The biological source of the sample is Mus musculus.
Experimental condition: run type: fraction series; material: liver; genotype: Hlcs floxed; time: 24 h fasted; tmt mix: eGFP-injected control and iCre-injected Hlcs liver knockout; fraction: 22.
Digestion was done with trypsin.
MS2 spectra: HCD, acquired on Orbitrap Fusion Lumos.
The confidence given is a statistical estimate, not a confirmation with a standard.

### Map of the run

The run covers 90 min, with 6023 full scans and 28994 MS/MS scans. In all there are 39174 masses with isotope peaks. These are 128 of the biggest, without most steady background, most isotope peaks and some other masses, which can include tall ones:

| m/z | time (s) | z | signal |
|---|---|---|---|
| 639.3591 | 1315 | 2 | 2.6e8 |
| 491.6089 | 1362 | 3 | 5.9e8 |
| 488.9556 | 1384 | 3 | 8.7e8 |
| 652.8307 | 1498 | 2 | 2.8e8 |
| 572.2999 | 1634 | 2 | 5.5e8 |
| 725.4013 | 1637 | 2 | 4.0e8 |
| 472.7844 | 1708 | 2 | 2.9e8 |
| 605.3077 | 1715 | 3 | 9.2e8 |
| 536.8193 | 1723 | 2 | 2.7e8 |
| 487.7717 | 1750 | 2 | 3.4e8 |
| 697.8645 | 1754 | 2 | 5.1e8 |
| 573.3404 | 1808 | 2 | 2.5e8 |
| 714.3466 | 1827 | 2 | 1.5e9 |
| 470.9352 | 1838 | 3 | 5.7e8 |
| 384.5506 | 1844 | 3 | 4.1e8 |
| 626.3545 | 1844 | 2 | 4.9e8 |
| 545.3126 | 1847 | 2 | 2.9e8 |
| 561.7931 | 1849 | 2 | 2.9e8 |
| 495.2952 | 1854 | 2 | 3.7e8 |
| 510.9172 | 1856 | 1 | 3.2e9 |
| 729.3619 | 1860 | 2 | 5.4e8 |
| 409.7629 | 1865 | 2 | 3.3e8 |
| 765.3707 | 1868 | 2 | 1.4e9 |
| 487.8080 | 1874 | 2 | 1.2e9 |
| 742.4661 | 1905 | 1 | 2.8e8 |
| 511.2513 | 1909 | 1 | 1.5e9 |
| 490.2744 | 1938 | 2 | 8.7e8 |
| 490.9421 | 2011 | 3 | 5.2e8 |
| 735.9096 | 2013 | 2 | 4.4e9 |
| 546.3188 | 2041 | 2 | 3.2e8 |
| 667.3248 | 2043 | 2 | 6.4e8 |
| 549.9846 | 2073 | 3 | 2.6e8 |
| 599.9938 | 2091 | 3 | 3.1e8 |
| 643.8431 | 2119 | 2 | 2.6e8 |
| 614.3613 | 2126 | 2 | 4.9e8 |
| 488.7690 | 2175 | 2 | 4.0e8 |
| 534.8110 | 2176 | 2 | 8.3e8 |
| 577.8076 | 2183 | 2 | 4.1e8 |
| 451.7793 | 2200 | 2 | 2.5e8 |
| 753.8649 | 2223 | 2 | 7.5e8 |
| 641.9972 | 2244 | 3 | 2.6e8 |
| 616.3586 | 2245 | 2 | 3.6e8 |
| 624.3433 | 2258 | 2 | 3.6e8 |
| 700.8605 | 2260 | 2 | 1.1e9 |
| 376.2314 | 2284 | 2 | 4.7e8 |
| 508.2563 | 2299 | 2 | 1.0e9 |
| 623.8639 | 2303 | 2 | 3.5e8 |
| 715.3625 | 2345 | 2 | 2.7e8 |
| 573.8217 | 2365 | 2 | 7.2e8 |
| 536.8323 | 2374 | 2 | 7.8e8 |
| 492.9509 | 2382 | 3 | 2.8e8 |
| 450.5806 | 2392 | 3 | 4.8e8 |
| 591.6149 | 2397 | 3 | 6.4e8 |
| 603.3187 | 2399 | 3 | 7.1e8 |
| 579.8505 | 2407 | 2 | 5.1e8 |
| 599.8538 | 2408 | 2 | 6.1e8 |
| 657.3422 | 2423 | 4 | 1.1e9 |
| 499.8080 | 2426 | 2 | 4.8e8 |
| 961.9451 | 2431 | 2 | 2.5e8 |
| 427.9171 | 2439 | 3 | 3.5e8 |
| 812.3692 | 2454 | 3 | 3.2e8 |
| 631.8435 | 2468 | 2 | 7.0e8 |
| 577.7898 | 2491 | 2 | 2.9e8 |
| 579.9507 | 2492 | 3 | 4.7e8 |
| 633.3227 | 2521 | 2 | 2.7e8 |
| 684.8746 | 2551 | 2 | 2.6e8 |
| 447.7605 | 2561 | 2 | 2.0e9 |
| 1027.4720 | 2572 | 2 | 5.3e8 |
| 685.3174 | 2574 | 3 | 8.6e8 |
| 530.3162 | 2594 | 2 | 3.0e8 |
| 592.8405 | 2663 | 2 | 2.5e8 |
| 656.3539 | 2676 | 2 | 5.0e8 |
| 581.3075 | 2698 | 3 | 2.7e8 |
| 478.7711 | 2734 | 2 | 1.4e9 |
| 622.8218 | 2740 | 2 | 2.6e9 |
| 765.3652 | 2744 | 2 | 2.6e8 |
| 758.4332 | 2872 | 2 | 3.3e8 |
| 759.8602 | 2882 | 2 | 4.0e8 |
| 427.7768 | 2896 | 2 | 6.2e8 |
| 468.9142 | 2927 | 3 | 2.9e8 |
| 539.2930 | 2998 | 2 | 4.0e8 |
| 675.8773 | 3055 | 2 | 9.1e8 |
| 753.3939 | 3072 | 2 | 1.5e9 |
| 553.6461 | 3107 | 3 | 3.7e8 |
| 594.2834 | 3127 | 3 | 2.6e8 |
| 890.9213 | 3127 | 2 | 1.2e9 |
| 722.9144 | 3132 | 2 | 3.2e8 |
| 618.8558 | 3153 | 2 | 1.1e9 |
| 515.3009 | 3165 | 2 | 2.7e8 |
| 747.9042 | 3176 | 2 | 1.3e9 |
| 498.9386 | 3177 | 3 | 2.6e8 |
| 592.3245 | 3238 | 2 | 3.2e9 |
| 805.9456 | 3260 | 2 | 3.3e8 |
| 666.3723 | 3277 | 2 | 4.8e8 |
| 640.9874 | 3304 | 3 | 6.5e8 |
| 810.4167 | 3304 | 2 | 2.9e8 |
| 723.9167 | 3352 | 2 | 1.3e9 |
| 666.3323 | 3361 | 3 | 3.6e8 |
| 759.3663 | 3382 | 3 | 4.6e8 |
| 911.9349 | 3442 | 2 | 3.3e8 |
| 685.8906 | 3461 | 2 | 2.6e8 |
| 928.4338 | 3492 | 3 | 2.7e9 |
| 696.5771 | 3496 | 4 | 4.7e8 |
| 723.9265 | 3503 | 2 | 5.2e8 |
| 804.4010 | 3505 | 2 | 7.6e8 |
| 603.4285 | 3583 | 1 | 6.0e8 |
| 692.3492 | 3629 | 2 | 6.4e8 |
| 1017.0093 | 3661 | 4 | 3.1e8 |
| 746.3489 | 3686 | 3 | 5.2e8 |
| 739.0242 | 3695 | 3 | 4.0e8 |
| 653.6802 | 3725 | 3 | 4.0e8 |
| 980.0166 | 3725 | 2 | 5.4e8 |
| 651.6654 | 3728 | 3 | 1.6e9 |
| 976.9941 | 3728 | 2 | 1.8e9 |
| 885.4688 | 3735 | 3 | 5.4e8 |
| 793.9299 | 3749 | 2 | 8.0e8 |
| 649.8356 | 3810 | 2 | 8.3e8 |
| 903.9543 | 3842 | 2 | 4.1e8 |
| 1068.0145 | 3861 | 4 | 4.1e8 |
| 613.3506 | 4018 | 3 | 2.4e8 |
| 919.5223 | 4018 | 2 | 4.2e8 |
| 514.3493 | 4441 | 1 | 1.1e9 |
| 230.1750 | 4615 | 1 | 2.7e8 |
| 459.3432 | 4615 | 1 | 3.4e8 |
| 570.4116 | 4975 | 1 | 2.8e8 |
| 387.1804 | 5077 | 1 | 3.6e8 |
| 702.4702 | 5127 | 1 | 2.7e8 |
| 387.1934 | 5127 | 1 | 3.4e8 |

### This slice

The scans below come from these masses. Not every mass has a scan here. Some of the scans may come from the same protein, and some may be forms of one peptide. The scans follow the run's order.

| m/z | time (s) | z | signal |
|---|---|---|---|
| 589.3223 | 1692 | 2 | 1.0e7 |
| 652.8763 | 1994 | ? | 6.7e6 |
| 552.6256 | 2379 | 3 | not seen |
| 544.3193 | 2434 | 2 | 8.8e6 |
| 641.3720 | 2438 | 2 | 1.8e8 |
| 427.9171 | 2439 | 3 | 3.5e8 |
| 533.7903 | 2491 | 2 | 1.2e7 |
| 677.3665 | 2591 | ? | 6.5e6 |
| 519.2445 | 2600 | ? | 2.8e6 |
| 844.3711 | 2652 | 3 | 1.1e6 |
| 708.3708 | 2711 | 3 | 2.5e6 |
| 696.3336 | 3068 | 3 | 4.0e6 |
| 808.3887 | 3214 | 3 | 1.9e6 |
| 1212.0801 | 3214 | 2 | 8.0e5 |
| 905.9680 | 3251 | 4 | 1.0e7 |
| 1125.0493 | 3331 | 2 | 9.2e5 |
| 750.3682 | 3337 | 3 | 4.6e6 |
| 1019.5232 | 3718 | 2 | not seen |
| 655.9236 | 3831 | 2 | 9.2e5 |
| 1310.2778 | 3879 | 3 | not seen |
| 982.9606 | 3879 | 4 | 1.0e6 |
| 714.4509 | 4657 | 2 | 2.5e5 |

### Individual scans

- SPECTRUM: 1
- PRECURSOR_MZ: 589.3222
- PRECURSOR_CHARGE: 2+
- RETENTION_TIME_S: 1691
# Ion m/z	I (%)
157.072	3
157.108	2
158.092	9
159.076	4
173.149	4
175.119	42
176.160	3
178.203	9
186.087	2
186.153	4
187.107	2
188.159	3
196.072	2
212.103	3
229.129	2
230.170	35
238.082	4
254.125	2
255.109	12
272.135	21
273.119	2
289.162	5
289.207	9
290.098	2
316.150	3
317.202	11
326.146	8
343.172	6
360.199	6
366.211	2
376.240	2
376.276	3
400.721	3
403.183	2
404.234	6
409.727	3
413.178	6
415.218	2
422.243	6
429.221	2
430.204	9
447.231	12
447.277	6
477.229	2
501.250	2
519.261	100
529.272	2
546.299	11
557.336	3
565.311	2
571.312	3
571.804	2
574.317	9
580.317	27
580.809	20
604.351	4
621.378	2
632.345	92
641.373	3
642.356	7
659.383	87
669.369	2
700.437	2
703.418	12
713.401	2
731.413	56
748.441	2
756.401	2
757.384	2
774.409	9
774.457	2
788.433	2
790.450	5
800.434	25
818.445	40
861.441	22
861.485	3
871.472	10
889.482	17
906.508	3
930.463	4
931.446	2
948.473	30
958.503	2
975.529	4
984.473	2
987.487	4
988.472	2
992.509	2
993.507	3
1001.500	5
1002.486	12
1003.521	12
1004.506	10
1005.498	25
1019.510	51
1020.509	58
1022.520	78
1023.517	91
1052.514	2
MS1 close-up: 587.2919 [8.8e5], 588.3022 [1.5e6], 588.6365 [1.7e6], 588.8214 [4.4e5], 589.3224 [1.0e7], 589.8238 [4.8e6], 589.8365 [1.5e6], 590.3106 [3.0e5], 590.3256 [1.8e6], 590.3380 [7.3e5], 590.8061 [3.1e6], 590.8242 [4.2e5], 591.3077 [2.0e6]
First choice: [TMT6plex]-SSDLVSANR [99%]
Interpreted peaks:
157.108: y1-H2O
158.092: y1-NH3
159.076: int(SA)
175.119: y1
186.087: int(AN)
187.107: int(VS)
230.170: whole tag
255.109: int(SAN-H2O)
272.135: y2-NH3
273.119: int(SAN)
289.162: y2
289.207: a1
316.150: int(SDL)
317.202: b1
343.172: y3-NH3
360.199: y3
376.240: a2
404.234: b2
415.218: int(SDLV)
429.221: y4-H2O
430.204: y4-NH3
447.231: y4
501.250: b3-H2O
519.261: b3
529.272: y5-NH3
546.299: y5
580.317: parent-H2O(2+)
580.809: parent-NH3(2+)
604.351: a4
632.345: b4
641.373: y6-H2O
642.356: y6-NH3
659.383: y6
703.418: a5
713.401: b5-H2O
731.413: b5
756.401: y7-H2O
757.384: y7-NH3
774.409: y7
790.450: a6
800.434: b6-H2O
818.445: b6
861.441: y8
861.485: a7
871.472: b7-H2O
889.482: b7
975.529: a8
1003.521: b8

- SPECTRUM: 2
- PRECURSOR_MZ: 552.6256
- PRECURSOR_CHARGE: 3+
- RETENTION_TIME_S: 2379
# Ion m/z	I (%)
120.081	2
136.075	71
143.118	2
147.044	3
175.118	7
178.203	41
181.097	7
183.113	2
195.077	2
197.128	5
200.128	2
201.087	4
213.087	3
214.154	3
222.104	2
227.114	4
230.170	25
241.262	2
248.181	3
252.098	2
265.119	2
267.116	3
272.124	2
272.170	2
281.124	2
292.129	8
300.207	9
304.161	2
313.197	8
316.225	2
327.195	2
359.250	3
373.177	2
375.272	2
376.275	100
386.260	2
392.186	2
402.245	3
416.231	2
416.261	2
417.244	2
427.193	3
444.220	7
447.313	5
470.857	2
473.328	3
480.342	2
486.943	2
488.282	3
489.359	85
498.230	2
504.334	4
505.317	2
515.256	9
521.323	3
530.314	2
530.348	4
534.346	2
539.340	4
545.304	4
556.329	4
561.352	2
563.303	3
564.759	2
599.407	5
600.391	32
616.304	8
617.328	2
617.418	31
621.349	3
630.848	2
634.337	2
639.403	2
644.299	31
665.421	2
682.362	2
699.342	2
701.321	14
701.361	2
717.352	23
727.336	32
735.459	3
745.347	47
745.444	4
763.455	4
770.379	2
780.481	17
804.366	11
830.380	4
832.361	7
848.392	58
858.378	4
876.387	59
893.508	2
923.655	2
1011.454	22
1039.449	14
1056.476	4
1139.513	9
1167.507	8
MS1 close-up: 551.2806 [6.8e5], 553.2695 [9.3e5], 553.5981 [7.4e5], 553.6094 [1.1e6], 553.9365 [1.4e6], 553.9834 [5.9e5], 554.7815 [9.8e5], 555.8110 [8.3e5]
First choice: SRAEAETMYQIK[TMT6plex] [99%]
Interpreted peaks:
136.075: imm. Y
201.087: int(AE)
227.114: b2-NH3
230.170: whole tag
272.124: int(AEA)
292.129: int(YQ)
359.250: y1-NH3
373.177: b7(2+)
376.275: y1
427.193: b4-NH3
444.220: b4
489.359: y2
498.230: b5-NH3
515.256: b5
599.407: y3-H2O
600.391: y3-NH3
616.304: a6
617.418: y3
644.299: b6
717.352: a7
727.336: b7-H2O
745.347: b7
763.455: y4-NH3
780.481: y4
848.392: a8
858.378: b8-H2O
876.387: b8
1011.454: a9
1039.449: b9
1139.513: a10
1167.507: b10

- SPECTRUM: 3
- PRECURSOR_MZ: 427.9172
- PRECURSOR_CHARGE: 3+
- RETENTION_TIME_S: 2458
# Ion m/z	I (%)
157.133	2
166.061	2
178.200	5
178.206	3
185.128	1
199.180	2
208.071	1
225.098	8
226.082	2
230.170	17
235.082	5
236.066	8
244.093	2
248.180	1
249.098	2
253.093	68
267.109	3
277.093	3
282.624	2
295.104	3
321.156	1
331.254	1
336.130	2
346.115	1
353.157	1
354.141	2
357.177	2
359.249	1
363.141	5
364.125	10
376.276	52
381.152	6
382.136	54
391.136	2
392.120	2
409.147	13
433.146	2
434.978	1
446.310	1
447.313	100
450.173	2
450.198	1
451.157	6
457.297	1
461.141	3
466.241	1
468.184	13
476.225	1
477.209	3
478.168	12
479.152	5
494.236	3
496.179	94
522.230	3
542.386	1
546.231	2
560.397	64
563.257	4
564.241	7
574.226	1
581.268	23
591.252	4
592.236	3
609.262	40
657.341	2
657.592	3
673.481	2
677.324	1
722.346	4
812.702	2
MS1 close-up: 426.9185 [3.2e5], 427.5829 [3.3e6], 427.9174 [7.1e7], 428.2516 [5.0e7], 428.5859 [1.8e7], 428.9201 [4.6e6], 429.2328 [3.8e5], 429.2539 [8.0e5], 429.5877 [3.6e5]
First choice: DHENIIIAK[TMT6plex] [99%]
Interpreted peaks:
157.133: int(IA-CO)
185.128: int(IA)
225.098: a2
226.082: int(EN-H2O)
230.170: whole tag
235.082: b2-H2O
244.093: int(EN)
249.098: int(HE-H2O)
253.093: b2
267.109: int(HE)
354.141: a3
357.177: int(ENI)
359.249: y1-NH3
363.141: int(HEN-H2O)
364.125: b3-H2O
376.276: y1
381.152: int(HEN)
382.136: b3
447.313: y2
468.184: a4
478.168: b4-H2O
479.152: b4-NH3
494.236: int(HENI)
496.179: b4
542.386: y3-H2O
560.397: y3
581.268: a5
591.252: b5-H2O
592.236: b5-NH3
609.262: b5
673.481: y4
722.346: b6

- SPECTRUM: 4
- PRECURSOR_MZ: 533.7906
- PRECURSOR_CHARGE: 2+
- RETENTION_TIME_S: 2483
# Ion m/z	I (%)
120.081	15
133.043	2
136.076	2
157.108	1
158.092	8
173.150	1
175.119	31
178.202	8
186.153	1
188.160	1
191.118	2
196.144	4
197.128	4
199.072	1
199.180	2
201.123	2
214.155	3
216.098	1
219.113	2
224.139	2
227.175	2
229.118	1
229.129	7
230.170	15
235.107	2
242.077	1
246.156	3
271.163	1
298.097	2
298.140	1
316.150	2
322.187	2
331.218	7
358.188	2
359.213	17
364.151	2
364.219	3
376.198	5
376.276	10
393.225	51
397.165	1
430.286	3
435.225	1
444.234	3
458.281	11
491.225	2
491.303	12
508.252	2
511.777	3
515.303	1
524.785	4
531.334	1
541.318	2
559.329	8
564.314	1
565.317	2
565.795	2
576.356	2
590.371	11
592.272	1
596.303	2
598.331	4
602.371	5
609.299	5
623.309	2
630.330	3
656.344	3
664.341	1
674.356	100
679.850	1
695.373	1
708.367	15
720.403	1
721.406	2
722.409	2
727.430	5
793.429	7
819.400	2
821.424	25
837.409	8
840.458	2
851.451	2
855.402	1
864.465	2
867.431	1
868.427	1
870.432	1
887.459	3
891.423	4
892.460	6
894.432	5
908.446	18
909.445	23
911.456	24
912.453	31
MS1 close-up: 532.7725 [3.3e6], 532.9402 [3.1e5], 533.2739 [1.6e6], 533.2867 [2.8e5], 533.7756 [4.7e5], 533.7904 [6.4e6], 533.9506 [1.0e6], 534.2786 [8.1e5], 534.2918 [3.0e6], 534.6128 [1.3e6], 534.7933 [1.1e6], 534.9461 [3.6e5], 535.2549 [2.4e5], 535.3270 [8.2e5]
First choice: [TMT6plex]-EVTDFAR [98%]
Interpreted peaks:
120.081: imm. F
157.108: y1-H2O
158.092: y1-NH3
175.119: y1
191.118: int(FA-CO)
201.123: int(VT)
219.113: int(FA)
229.129: y2-NH3
230.170: whole tag
246.156: y2
298.140: int(VTD-H2O)
316.150: int(VTD)
331.218: a1
359.213: b1
364.151: int(TDF)
376.198: y3-NH3
393.225: y3
430.286: a2
458.281: b2
491.225: y4-NH3
508.252: y4
524.785: parent-H2O(2+)
531.334: a3
541.318: b3-H2O
559.329: b3
592.272: y5-NH3
609.299: y5
656.344: b4-H2O
674.356: b4
708.367: y6
793.429: a5
821.424: b5
864.465: a6
892.460: b6

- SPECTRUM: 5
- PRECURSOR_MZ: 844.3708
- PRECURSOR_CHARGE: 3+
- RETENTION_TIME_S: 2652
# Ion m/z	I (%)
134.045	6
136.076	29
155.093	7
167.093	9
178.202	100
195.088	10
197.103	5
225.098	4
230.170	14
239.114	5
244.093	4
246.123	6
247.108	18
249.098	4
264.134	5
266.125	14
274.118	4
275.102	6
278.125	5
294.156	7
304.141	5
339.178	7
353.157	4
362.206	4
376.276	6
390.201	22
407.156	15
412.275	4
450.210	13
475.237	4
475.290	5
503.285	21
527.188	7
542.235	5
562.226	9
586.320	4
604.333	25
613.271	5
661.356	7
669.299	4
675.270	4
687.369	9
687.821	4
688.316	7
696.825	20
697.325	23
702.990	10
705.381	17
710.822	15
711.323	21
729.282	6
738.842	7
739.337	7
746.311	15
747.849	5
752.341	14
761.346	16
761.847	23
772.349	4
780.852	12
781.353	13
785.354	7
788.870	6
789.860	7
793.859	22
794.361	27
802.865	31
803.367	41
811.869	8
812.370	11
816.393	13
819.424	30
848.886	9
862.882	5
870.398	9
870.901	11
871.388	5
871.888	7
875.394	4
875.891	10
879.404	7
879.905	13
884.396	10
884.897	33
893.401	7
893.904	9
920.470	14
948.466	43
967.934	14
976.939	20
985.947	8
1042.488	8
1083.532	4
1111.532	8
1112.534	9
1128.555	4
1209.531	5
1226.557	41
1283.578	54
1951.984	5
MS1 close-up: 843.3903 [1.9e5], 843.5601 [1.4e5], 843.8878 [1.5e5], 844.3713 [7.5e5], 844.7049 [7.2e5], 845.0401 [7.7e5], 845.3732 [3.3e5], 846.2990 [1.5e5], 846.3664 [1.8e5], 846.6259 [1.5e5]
First choice: [TMT6plex]-C[Carbamidomethyl]LTTNEYDGHTTYPSHQYD [99%]
Interpreted peaks:
134.045: y1
136.076: imm. Y
167.093: int(GH-CO)
195.088: int(GH)
197.103: int(SH-CO)
225.098: int(SH)
230.170: whole tag
239.114: int(HT)
244.093: int(NE)
266.125: int(HQ)
353.157: int(SHQ)
362.206: a1
390.201: b1
407.156: y3-H2O
450.210: int(PSHQ)
475.290: a2
503.285: b2
562.226: y4
586.320: b3-H2O
604.333: b3
613.271: int(PSHQY)
687.369: b4-H2O
705.381: b4
710.822: b10(2+)
711.323: b10(2+)+i
729.282: y6-NH3
746.311: y6
752.341: b11-H2O(2+)
761.346: b11(2+)
761.847: b11(2+)+i
802.865: b12-H2O(2+)
803.367: b12-H2O(2+)+i
811.869: b12(2+)
812.370: b12(2+)+i
819.424: b5
884.396: b13-H2O(2+)
893.401: b13(2+)
893.904: b13(2+)+i
920.470: a6
948.466: b6
976.939: b15-NH3(2+)
1083.532: a7
1111.532: b7
1112.534: b7+i
1209.531: b8-NH3
1226.557: b8
1283.578: b9

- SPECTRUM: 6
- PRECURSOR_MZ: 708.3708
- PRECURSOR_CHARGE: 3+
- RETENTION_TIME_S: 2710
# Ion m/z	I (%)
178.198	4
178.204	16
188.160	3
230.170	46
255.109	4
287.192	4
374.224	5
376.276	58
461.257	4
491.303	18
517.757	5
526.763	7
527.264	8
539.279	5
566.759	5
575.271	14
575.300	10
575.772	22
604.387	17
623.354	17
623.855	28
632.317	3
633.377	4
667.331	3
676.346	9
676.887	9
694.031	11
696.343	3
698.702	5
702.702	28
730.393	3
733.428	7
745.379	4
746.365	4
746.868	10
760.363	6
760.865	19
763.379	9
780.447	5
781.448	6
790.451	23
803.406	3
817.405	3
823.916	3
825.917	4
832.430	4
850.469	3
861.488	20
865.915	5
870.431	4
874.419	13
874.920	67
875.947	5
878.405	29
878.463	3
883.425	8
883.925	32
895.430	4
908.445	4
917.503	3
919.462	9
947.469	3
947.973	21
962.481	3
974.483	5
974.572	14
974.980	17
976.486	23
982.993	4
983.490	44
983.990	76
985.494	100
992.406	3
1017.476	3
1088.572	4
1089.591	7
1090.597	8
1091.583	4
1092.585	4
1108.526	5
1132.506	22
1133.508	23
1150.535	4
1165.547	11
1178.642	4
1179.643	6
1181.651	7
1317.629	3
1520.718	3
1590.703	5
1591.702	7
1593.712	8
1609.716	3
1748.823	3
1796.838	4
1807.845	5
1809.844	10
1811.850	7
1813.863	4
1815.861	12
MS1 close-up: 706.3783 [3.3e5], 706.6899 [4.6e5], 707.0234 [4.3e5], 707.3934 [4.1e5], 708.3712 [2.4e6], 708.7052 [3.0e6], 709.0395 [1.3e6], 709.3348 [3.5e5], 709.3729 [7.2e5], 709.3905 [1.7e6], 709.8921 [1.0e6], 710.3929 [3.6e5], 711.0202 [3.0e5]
First choice: [TMT6plex]-GSSNTSDRDLAGELDK[TMT6plex] [99%]
Interpreted peaks:
230.170: whole tag
287.192: b1
374.224: b2
376.276: y1
461.257: b3
491.303: y2
517.757: b8(2+)
566.759: b9-NH3(2+)
575.271: b9(2+)
575.300: b4
604.387: y3
623.354: y9(2+)
667.331: b11(2+)
676.346: b5
702.702: parent-NH3(3+)
733.428: y4
760.363: b13(2+)
763.379: b6
790.451: y5
861.488: y6
874.419: b15(2+)
878.405: b7
974.572: y7
1017.476: b8-NH3
1089.591: y8
1090.597: y8+i
1132.506: b9-NH3
1133.508: b9-NH3+i

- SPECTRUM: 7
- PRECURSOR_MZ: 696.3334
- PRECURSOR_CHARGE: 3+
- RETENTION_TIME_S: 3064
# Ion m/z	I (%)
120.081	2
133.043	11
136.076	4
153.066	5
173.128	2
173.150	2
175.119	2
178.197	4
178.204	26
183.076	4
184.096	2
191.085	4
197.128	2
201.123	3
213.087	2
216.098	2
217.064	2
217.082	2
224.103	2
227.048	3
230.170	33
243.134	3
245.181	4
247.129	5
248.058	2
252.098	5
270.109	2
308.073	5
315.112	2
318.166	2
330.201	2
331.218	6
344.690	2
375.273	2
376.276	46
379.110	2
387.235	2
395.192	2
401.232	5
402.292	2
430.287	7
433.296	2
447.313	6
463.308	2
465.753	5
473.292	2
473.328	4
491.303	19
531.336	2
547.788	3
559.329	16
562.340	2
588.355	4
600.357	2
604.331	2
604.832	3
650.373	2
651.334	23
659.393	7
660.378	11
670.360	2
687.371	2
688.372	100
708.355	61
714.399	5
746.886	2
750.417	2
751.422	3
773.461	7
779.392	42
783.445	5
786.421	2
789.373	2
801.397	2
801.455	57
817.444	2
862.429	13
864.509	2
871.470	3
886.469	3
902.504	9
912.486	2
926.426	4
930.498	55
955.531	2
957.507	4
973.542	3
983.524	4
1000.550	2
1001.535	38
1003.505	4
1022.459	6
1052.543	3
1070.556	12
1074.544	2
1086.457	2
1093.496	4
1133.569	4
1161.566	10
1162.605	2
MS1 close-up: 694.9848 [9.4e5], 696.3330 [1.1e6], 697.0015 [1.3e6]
First choice: [TMT6plex]-TVEEIEAC[Carbamidomethyl]M[Oxidation]AGC[Carbamidomethyl]DK[TMT6plex] [99%]
Interpreted peaks:
133.043: imm. C(cam)
230.170: whole tag
243.134: int(EI)
308.073: int(C[Carbamidomethyl]M[Oxidation])
331.218: b1
376.276: y1
379.110: int(AC[Carbamidomethyl]M[Oxidation])
402.292: a2
430.287: b2
473.292: y2-H2O
491.303: y2
531.336: a3
559.329: b3
651.334: y3
660.378: a4
670.360: b4-H2O
688.372: b4
708.355: y4
773.461: a5
779.392: y5
783.445: b5-H2O
801.455: b5
862.429: y6-CH4SO
902.504: a6
912.486: b6-H2O
926.426: y6
930.498: b6
973.542: a7
983.524: b7-H2O
1001.535: b7
1022.459: y7-CH4SO
1086.457: y7
1093.496: y8-CH4SO
1133.569: a8
1161.566: b8

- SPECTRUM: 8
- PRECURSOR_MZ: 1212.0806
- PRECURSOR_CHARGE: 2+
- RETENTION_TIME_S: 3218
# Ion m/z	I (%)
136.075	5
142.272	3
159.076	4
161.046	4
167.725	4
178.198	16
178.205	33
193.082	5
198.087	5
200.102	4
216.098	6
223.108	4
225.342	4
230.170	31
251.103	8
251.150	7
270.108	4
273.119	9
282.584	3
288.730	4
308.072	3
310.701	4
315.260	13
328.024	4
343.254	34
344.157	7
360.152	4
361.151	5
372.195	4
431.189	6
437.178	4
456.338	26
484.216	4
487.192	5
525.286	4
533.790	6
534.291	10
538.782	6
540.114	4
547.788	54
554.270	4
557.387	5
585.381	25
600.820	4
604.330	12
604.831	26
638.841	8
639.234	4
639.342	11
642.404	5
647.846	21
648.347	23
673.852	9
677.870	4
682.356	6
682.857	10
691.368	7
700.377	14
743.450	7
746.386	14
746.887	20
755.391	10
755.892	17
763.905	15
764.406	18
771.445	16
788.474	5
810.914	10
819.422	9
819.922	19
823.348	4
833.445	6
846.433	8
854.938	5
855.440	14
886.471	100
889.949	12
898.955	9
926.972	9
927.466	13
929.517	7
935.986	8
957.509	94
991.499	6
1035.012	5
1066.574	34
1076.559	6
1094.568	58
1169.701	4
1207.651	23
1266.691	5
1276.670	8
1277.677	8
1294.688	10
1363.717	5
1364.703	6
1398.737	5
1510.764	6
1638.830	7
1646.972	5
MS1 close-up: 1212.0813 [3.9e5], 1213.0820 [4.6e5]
First choice: [TMT6plex]-LLEGEDAHLSSQQASGQSYSS [99%]
Interpreted peaks:
136.075: imm. Y
159.076: int(AS)
193.082: y2
198.087: int(SQ-H2O)
200.102: int(QA)
216.098: int(SQ)
223.108: int(SY-CO)
230.170: whole tag
251.103: int(SY)
251.150: int(HL)
273.119: int(SGQ)
315.260: a1
343.254: b1
344.157: int(SQQ)
360.152: int(SGQS)
431.189: int(SSQQ)
456.338: b2
557.387: a3
585.381: b3
638.841: b10-H2O(2+)
639.342: b10-H2O(2+)+i
642.404: b4
647.846: b10(2+)
648.347: b10(2+)+i
682.356: b11-H2O(2+)
682.857: b11-H2O(2+)+i
691.368: b11(2+)
743.450: a5
746.386: b12-H2O(2+)
746.887: b12-H2O(2+)+i
755.391: b12(2+)
755.892: b12(2+)+i
771.445: b5
810.914: b13-NH3(2+)
819.422: b13(2+)
846.433: b14-NH3(2+)
854.938: b14(2+)
886.471: b6
889.949: b15-NH3(2+)
926.972: b16(2+)
927.466: b16(2+)+i
929.517: a7
957.509: b7
1066.574: a8
1076.559: b8-H2O
1094.568: b8
1207.651: b9
1266.691: a10
1276.670: b10-H2O
1277.677: b10-H2O+i
1294.688: b10
1363.717: b11-H2O

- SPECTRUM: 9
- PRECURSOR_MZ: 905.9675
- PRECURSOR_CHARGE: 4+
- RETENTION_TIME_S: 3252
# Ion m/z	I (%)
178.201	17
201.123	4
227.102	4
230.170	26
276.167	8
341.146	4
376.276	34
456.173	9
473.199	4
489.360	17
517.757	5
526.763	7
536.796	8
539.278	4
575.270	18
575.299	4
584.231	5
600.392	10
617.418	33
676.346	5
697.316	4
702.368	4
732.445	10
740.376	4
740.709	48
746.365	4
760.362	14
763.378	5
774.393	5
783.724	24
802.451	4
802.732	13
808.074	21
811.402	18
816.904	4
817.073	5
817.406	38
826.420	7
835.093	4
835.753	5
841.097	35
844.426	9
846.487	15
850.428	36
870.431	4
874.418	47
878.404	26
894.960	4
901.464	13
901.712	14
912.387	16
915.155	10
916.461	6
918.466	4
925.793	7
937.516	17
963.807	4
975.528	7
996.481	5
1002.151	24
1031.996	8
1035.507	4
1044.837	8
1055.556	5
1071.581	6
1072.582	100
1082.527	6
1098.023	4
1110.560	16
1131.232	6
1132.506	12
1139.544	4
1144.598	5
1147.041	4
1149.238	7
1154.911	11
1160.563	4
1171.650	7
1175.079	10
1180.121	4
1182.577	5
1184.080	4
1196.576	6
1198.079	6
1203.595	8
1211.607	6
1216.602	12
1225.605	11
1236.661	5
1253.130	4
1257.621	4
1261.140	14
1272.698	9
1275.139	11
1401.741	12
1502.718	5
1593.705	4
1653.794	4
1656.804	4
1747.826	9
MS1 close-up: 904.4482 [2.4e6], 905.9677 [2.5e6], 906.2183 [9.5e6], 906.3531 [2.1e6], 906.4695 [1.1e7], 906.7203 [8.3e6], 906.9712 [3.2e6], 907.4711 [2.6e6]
Against scan 6, this peptide measures about 1497.75 Da heavier. Recurring here: scan 6's b5, b6, b7, b8(2+), b9(2+), b13(2+), b15(2+) and y1.
First choice: [TMT6plex]-GSSNTSDRDLAGELDK[TMT6plex]DETVPENDQIK[TMT6plex] [99%]
Interpreted peaks:
201.123: int(TV)
227.102: int(PE)
230.170: whole tag
341.146: int(PEN)
376.276: y1
456.173: int(PEND)
489.360: y2
517.757: b8(2+)
536.796: y7(2+)
575.270: b9(2+)
575.299: b4
584.231: int(PENDQ)
600.392: y3-NH3
617.418: y3
676.346: b5
697.316: int(PENDQI)
702.368: b16(3+)
732.445: y4
740.709: b17(3+)
760.362: b13(2+)
763.378: b6
783.724: b18(3+)
816.904: b14(2+)
817.406: b19(3+)
846.487: y5
850.428: b20(3+)
874.418: b15(2+)
878.404: b7
901.464: parent-H2O(4+)
901.712: parent-NH3(4+)
915.155: y20(3+)
925.793: b22(3+)
937.516: y12(2+)
963.807: b23(3+)
975.528: y6
1002.151: b24(3+)
1044.837: b25(3+)
1055.556: y7-NH3
1072.582: y7
1082.527: b26(3+)
1110.560: b17(2+)
1132.506: b9-NH3
1144.598: y16(2+)
1171.650: y8
1175.079: b18(2+)
1180.121: y17(2+)
1216.602: b19-H2O(2+)
1225.605: b19(2+)
1236.661: y18(2+)
1272.698: y9
1275.139: b20(2+)
1401.741: y10
1502.718: b24(2+)
1747.826: b15

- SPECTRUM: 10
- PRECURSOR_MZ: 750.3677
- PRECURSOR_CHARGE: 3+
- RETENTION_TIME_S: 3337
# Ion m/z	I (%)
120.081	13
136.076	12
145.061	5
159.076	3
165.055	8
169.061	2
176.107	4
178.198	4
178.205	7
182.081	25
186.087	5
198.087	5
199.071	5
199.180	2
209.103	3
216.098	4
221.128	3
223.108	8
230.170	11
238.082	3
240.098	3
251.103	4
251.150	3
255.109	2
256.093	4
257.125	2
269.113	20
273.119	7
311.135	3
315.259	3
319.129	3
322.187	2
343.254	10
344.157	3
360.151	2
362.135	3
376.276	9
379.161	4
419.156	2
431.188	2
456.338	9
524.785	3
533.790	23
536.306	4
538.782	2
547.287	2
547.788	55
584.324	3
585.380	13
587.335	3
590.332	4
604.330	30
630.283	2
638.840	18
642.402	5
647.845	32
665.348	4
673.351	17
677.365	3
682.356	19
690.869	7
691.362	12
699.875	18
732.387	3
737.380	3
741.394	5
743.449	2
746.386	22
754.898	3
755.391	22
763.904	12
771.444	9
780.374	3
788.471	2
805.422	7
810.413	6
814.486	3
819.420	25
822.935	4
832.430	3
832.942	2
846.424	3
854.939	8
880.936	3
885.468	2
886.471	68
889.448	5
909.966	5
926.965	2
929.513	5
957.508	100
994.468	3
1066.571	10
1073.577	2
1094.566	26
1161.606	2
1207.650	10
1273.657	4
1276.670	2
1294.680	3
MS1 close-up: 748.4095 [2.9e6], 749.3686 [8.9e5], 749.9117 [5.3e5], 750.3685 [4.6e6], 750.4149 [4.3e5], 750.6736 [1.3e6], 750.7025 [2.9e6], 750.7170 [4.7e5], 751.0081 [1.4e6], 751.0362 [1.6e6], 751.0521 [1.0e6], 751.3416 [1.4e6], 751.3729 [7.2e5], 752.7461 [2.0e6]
Compared with scan 8, this peptide measures about 174.07 Da lighter. Recurring here: that scan's b9, b10, b10(2+), b11(2+), b12(2+), b13(2+), b14(2+) and b16(2+).
First choice: [TMT6plex]-LLEGEDAHLSSQQASGQSY [99%]
Interpreted peaks:
136.076: imm. Y
145.061: int(SG)
159.076: int(AS)
182.081: y1
186.087: int(GQ)
198.087: int(SQ-H2O)
209.103: int(AH)
216.098: int(SQ)
230.170: whole tag
251.103: y2-H2O
251.150: int(HL)
255.109: int(SGQ-H2O)
257.125: int(QQ)
269.113: y2
273.119: int(SGQ)
315.259: a1
322.187: int(AHL)
343.254: b1
344.157: int(SQQ)
360.151: int(SGQS)
379.161: y3-H2O
431.188: int(SSQQ)
456.338: b2
538.782: b8-H2O(2+)
547.788: b8(2+)
585.380: b3
604.330: b9(2+)
638.840: b10-H2O(2+)
642.402: b4
647.845: b10(2+)
682.356: b11-H2O(2+)
691.362: b11(2+)
743.449: a5
746.386: b12-H2O(2+)
755.391: b12(2+)
771.444: b5
810.413: b13-H2O(2+)
819.420: b13(2+)
846.424: b14-NH3(2+)
854.939: b14(2+)
886.471: b6
889.448: b15-H2O(2+)
926.965: b16(2+)
929.513: a7
957.508: b7
1066.571: a8
1094.566: b8
1207.650: b9
1276.670: b10-H2O
1294.680: b10

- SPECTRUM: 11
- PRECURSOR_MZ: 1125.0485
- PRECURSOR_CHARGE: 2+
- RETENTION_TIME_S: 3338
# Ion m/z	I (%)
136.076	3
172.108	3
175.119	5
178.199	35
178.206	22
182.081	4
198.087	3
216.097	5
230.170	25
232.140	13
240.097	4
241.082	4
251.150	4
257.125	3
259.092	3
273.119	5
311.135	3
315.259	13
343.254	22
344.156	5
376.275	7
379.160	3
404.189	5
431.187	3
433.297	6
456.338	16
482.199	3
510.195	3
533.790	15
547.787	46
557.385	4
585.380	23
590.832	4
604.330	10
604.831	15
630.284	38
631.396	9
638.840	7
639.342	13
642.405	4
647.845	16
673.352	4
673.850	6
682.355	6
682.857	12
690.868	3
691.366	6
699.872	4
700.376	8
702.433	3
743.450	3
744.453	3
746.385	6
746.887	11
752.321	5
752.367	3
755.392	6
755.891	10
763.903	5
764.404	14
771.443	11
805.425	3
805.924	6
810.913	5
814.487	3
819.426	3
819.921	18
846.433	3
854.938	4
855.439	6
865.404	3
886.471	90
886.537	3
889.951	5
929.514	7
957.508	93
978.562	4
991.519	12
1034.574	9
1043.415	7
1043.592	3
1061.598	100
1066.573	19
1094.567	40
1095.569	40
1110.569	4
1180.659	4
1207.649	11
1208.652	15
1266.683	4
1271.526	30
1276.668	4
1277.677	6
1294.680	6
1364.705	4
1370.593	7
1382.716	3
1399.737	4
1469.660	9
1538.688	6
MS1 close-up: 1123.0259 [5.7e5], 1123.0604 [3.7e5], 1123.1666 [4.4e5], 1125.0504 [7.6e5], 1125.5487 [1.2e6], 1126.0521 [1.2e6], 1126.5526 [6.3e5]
The same neutral mass as scan 10, in a different charge state and at about the same time. The peaks in common include that scan's b9(2+), b10, b10(2+), b11(2+), b12(2+), b13(2+), b14(2+) and y1.
First choice: [TMT6plex]-LLEGEDAHLSSQQASGQSY [99%]
Interpreted peaks:
136.076: imm. Y
182.081: y1
198.087: int(ASG-H2O)
216.097: int(ASG)
230.170: whole tag
273.119: int(SGQ)
315.259: a1
343.254: b1
344.156: int(SQQ)
379.160: y3-H2O
431.187: int(SSQQ)
456.338: b2
557.385: a3
585.380: b3
604.330: b9(2+)
638.840: b10-H2O(2+)
642.405: b4
647.845: b10(2+)
682.355: b11-H2O(2+)
691.366: b11(2+)
743.450: a5
746.385: b12-H2O(2+)
746.887: b12-H2O(2+)+i
755.392: b12(2+)
755.891: b12(2+)+i
771.443: b5
810.913: b13-NH3(2+)
819.426: b13(2+)
846.433: b14-NH3(2+)
854.938: b14(2+)
855.439: b14(2+)+i
886.471: b6
929.514: a7
957.508: b7
1066.573: a8
1094.567: b8
1095.569: b8+i
1207.649: b9
1208.652: b9+i
1266.683: a10
1276.668: b10-H2O
1277.677: b10-H2O+i
1294.680: b10

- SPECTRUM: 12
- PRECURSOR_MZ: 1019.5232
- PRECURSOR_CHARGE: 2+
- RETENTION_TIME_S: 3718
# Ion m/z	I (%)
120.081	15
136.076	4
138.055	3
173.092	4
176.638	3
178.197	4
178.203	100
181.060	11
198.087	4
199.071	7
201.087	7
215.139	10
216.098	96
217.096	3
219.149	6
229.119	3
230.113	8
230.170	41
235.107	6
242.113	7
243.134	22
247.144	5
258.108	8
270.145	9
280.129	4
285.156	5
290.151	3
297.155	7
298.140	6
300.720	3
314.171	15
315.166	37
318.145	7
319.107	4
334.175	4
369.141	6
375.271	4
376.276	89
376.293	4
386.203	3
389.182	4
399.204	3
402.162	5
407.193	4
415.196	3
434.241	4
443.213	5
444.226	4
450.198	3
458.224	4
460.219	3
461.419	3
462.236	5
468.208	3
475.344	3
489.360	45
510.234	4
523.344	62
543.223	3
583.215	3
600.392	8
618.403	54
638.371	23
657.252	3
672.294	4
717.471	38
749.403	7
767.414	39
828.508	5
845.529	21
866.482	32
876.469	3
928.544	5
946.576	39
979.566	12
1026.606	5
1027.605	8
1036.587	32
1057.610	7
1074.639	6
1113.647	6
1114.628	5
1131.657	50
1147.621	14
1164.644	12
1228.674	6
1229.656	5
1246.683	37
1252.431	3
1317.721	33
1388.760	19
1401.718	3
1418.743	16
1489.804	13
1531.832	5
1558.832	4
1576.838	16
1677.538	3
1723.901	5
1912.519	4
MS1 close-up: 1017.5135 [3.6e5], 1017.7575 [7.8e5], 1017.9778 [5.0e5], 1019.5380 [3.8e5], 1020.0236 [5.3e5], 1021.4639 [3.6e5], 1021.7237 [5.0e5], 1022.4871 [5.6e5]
First choice: LEAELGNM[Oxidation]QGLVEDFK[TMT6plex] [99%]
Interpreted peaks:
120.081: imm. F
215.139: a2
230.170: whole tag
243.134: b2
285.156: int(LGN)
314.171: b3
319.107: int(GNM[Oxidation])
376.276: y1
443.213: b4
523.344: y2
638.371: y3
749.403: y4-H2O
767.414: y4
866.482: y5
979.566: y6
1036.587: y7
1147.621: y8-NH3
1164.644: y8
1418.743: y11-CH4SO
1531.832: y12-CH4SO

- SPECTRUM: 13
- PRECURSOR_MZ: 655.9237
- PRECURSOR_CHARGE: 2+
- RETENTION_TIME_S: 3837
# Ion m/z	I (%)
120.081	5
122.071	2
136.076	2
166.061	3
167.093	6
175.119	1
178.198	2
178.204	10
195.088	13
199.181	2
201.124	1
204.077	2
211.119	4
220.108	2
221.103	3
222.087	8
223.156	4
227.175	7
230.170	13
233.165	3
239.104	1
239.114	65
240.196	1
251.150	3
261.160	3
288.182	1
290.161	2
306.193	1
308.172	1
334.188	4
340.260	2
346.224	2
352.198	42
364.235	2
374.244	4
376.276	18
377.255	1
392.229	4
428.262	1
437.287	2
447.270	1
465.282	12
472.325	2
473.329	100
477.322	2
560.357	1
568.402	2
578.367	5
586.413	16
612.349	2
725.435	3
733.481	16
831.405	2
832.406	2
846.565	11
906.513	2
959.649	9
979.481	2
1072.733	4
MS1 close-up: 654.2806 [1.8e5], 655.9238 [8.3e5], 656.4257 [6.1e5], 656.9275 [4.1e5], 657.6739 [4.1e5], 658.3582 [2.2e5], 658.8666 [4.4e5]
First choice: THILLFLPK[TMT6plex] [99%]
Interpreted peaks:
120.081: imm. F
199.181: int(IL-CO)
211.119: a2
221.103: b2-H2O
223.156: int(HI-CO)
227.175: int(IL)
230.170: whole tag
233.165: int(LF-CO)
239.114: b2
251.150: int(HI)
261.160: int(LF)
334.188: b3-H2O
340.260: int(ILL)
352.198: b3
364.235: int(HIL)
374.244: int(LLF)
376.276: y1
437.287: a4
447.270: b4-H2O
465.282: b4
473.329: y2
477.322: int(HILL)
560.357: b5-H2O
568.402: y3-H2O
578.367: b5
586.413: y3
725.435: b6
733.481: y4
846.565: y5
959.649: y6
1072.733: y7

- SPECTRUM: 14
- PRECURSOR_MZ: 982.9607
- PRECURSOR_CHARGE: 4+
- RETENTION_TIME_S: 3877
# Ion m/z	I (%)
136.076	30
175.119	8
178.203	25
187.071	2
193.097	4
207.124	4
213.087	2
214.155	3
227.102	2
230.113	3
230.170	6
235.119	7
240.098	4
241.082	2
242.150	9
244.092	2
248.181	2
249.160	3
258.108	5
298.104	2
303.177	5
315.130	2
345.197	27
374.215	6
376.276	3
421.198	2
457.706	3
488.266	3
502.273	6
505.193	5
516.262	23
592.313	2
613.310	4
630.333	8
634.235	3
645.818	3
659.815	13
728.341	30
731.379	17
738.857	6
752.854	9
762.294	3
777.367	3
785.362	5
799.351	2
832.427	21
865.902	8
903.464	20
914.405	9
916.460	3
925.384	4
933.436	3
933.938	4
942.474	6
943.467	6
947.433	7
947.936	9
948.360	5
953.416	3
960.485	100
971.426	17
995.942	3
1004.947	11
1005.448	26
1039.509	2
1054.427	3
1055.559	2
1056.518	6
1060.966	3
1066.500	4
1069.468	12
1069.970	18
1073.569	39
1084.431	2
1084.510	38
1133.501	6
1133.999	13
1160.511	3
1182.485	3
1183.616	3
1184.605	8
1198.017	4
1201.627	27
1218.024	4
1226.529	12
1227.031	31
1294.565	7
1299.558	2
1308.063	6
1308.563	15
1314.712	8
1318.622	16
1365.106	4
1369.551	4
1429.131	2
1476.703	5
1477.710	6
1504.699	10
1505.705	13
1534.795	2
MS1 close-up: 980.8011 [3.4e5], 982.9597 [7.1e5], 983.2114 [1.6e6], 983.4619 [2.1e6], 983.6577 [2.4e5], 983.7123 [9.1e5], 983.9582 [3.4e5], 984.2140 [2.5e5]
First choice: [TMT6plex]-N[Deamidated]GNPNGEGLPHWPEYDEQEGYLQIGATTQQAQR with an M+1 precursor [90%]
Interpreted peaks:
136.076: imm. Y
175.119: y1
187.071: int(GE)
207.124: int(PH-CO)
214.155: int(LQ-CO)
227.102: int(PE)
230.113: int(TQ)
230.170: whole tag
235.119: int(PH)
240.098: int(EQ-H2O)
242.150: int(LQ)
244.092: int(GEG)
258.108: int(EQ)
303.177: y2
315.130: int(QEG)
345.197: b1
374.215: y3
421.198: int(PHW)
488.266: a3
502.273: y4
505.193: int(PEYD)
516.262: b3
592.313: y11-H2O(2+)
613.310: b4
630.333: y5
634.235: int(PEYDE)
731.379: y6
762.294: int(PEYDEQ)
832.427: y7
903.464: y8
942.474: y9-H2O
943.467: y9-NH3
953.416: b8-NH3
960.485: y9
995.942: b16-NH3(2+)
1055.559: y10-H2O
1066.500: b9-NH3
1073.569: y10
1183.616: y11-H2O
1184.605: y11-NH3
1201.627: y11
1314.712: y12
1534.795: y14

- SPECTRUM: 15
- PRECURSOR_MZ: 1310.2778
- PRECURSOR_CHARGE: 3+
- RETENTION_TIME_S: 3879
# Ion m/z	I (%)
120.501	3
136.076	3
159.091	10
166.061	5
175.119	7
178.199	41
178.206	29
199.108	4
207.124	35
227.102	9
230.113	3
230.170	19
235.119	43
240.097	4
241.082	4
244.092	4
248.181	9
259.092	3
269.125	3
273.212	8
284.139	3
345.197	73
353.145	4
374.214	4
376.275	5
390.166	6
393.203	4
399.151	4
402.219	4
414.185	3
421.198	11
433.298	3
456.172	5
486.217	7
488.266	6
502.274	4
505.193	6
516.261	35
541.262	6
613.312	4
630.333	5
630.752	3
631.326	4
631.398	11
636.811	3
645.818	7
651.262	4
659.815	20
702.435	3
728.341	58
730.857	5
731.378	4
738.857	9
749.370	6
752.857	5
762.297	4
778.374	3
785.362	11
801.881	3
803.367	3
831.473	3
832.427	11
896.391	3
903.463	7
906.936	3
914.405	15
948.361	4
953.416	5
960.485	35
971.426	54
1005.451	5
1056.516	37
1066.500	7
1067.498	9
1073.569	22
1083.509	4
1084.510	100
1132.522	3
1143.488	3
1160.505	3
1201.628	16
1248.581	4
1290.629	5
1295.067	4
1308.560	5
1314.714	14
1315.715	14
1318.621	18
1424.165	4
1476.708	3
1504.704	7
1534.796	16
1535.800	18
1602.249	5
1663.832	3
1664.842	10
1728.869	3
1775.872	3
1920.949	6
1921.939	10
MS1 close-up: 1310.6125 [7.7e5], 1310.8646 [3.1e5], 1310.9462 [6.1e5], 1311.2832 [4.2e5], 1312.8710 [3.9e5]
First choice: [TMT6plex]-N[Deamidated]GNPNGEGLPHWPEYDEQEGYLQIGATTQQAQR with an M+1 precursor [90%]
Interpreted peaks:
136.076: imm. Y
159.091: imm. W
175.119: y1
230.113: int(GAT)
230.170: whole tag
244.092: int(GEG)
269.125: int(GNP)
345.197: b1
374.214: y3
390.166: int(PEY)
402.219: b2
421.198: int(PHW)
488.266: a3
502.274: y4
505.193: int(PEYD)
516.261: b3
613.312: b4
630.333: y5
731.378: y6
762.297: int(PEYDEQ)
832.427: y7
896.391: b7-NH3
903.463: y8
953.416: b8-NH3
960.485: y9
1066.500: b9-NH3
1067.498: b9-NH3+i
1073.569: y10
1201.628: y11
1314.714: y12
1315.715: y12+i
1534.796: y14
1535.800: y14+i
1663.832: y15
1664.842: y15+i
1920.949: y17
1921.939: y17+i

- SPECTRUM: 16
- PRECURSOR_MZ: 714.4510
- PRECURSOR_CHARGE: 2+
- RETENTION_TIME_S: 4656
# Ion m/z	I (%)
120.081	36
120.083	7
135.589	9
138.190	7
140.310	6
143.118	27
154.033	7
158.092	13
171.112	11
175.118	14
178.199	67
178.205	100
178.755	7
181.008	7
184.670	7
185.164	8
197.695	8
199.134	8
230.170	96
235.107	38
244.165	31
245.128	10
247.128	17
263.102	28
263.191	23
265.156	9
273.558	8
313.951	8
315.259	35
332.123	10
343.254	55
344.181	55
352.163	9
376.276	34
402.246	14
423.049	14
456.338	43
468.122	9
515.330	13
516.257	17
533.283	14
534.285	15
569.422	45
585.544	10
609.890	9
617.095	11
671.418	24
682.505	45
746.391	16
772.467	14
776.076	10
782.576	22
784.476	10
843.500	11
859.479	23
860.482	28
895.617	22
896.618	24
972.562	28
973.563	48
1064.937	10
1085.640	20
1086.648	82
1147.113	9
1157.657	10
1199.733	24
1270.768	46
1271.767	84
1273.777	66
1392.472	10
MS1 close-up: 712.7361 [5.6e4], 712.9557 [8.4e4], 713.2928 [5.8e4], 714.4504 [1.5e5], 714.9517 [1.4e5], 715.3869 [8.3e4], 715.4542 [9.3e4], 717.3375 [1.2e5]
First choice: [TMT6plex]-LLILVNPFGGR [99%]
Interpreted peaks:
120.081: imm. F
158.092: y1-NH3
175.118: y1
230.170: whole tag
315.259: a1
343.254: b1
456.338: b2
516.257: y5-NH3
533.283: y5
569.422: b3
682.505: b4
746.391: y7
859.479: y8
895.617: b6
896.618: b6+i
972.562: y9
1085.640: y10

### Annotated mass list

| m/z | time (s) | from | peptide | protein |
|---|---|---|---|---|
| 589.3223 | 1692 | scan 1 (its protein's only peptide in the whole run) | [TMT6plex]-SSDLVSANR | Serpinc1 (rests on one peptide) |
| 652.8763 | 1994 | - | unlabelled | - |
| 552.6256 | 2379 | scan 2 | SRAEAETMYQIK[TMT6plex] | Krt8 (or a close relative) |
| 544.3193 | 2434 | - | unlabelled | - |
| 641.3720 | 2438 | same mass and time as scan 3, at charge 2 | DHENIIIAK[TMT6plex] | P4hb |
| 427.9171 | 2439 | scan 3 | DHENIIIAK[TMT6plex] | P4hb |
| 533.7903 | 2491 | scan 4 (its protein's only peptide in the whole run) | [TMT6plex]-EVTDFAR | Mrpl43 (rests on one peptide) |
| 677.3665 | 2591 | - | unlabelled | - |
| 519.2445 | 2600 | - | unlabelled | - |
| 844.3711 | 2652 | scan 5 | [TMT6plex]-C[Carbamidomethyl]LTTNEYDGHTTYPSHQYD | Blvrb |
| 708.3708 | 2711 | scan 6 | [TMT6plex]-GSSNTSDRDLAGELDK[TMT6plex] | Akap1 |
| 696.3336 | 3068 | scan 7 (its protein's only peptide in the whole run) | [TMT6plex]-TVEEIEAC[Carbamidomethyl]M[Oxidation]AGC[Carbamidomethyl]DK[TMT6plex] | Pepd (rests on one peptide) |
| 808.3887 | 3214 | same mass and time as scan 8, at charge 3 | [TMT6plex]-LLEGEDAHLSSQQASGQSYSS | KRT16 of Homo sapiens (or a close relative), a contaminant |
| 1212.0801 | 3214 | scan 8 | [TMT6plex]-LLEGEDAHLSSQQASGQSYSS | KRT16 of Homo sapiens (or a close relative), a contaminant |
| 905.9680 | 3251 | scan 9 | [TMT6plex]-GSSNTSDRDLAGELDK[TMT6plex]DETVPENDQIK[TMT6plex] | Akap1 |
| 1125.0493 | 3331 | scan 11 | [TMT6plex]-LLEGEDAHLSSQQASGQSY | KRT16 of Homo sapiens (or a close relative), a contaminant |
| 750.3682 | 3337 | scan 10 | [TMT6plex]-LLEGEDAHLSSQQASGQSY | KRT16 of Homo sapiens (or a close relative), a contaminant |
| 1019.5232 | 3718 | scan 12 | LEAELGNM[Oxidation]QGLVEDFK[TMT6plex] | Krt8 (or a close relative) |
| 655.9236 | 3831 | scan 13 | THILLFLPK[TMT6plex] | P4hb |
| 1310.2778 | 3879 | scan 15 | [TMT6plex]-N[Deamidated]GNPNGEGLPHWPEYDEQEGYLQIGATTQQAQR with an M+1 precursor | Ces1c |
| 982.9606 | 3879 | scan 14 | [TMT6plex]-N[Deamidated]GNPNGEGLPHWPEYDEQEGYLQIGATTQQAQR with an M+1 precursor | Ces1c |
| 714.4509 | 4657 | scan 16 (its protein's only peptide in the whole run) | [TMT6plex]-LLILVNPFGGR | Sphk2 (rests on one peptide) |

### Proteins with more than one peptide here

- Scans 2 and 12: 2 peptides of Keratin, type II cytoskeletal 8 (Krt8, P11679). These scans cover residues 167-182 and 280-291 of its 490 residues.
- Scans 3 and 13: 2 peptides of Protein disulfide-isomerase (P4hb, P09103). These scans cover residues 257-265 and 418-426 of its 509 residues.
- Scans 6 and 9: 2 peptides of A-kinase anchor protein 1, mitochondrial (Akap1, O08715). These scans cover residues 281-307 of its 857 residues.
- Scans 8, 10 and 11: 2 peptides of Keratin, type I cytoskeletal 16 (KRT16, P08779, Homo sapiens), a common contaminant. These scans cover residues 420-440 of its 473 residues.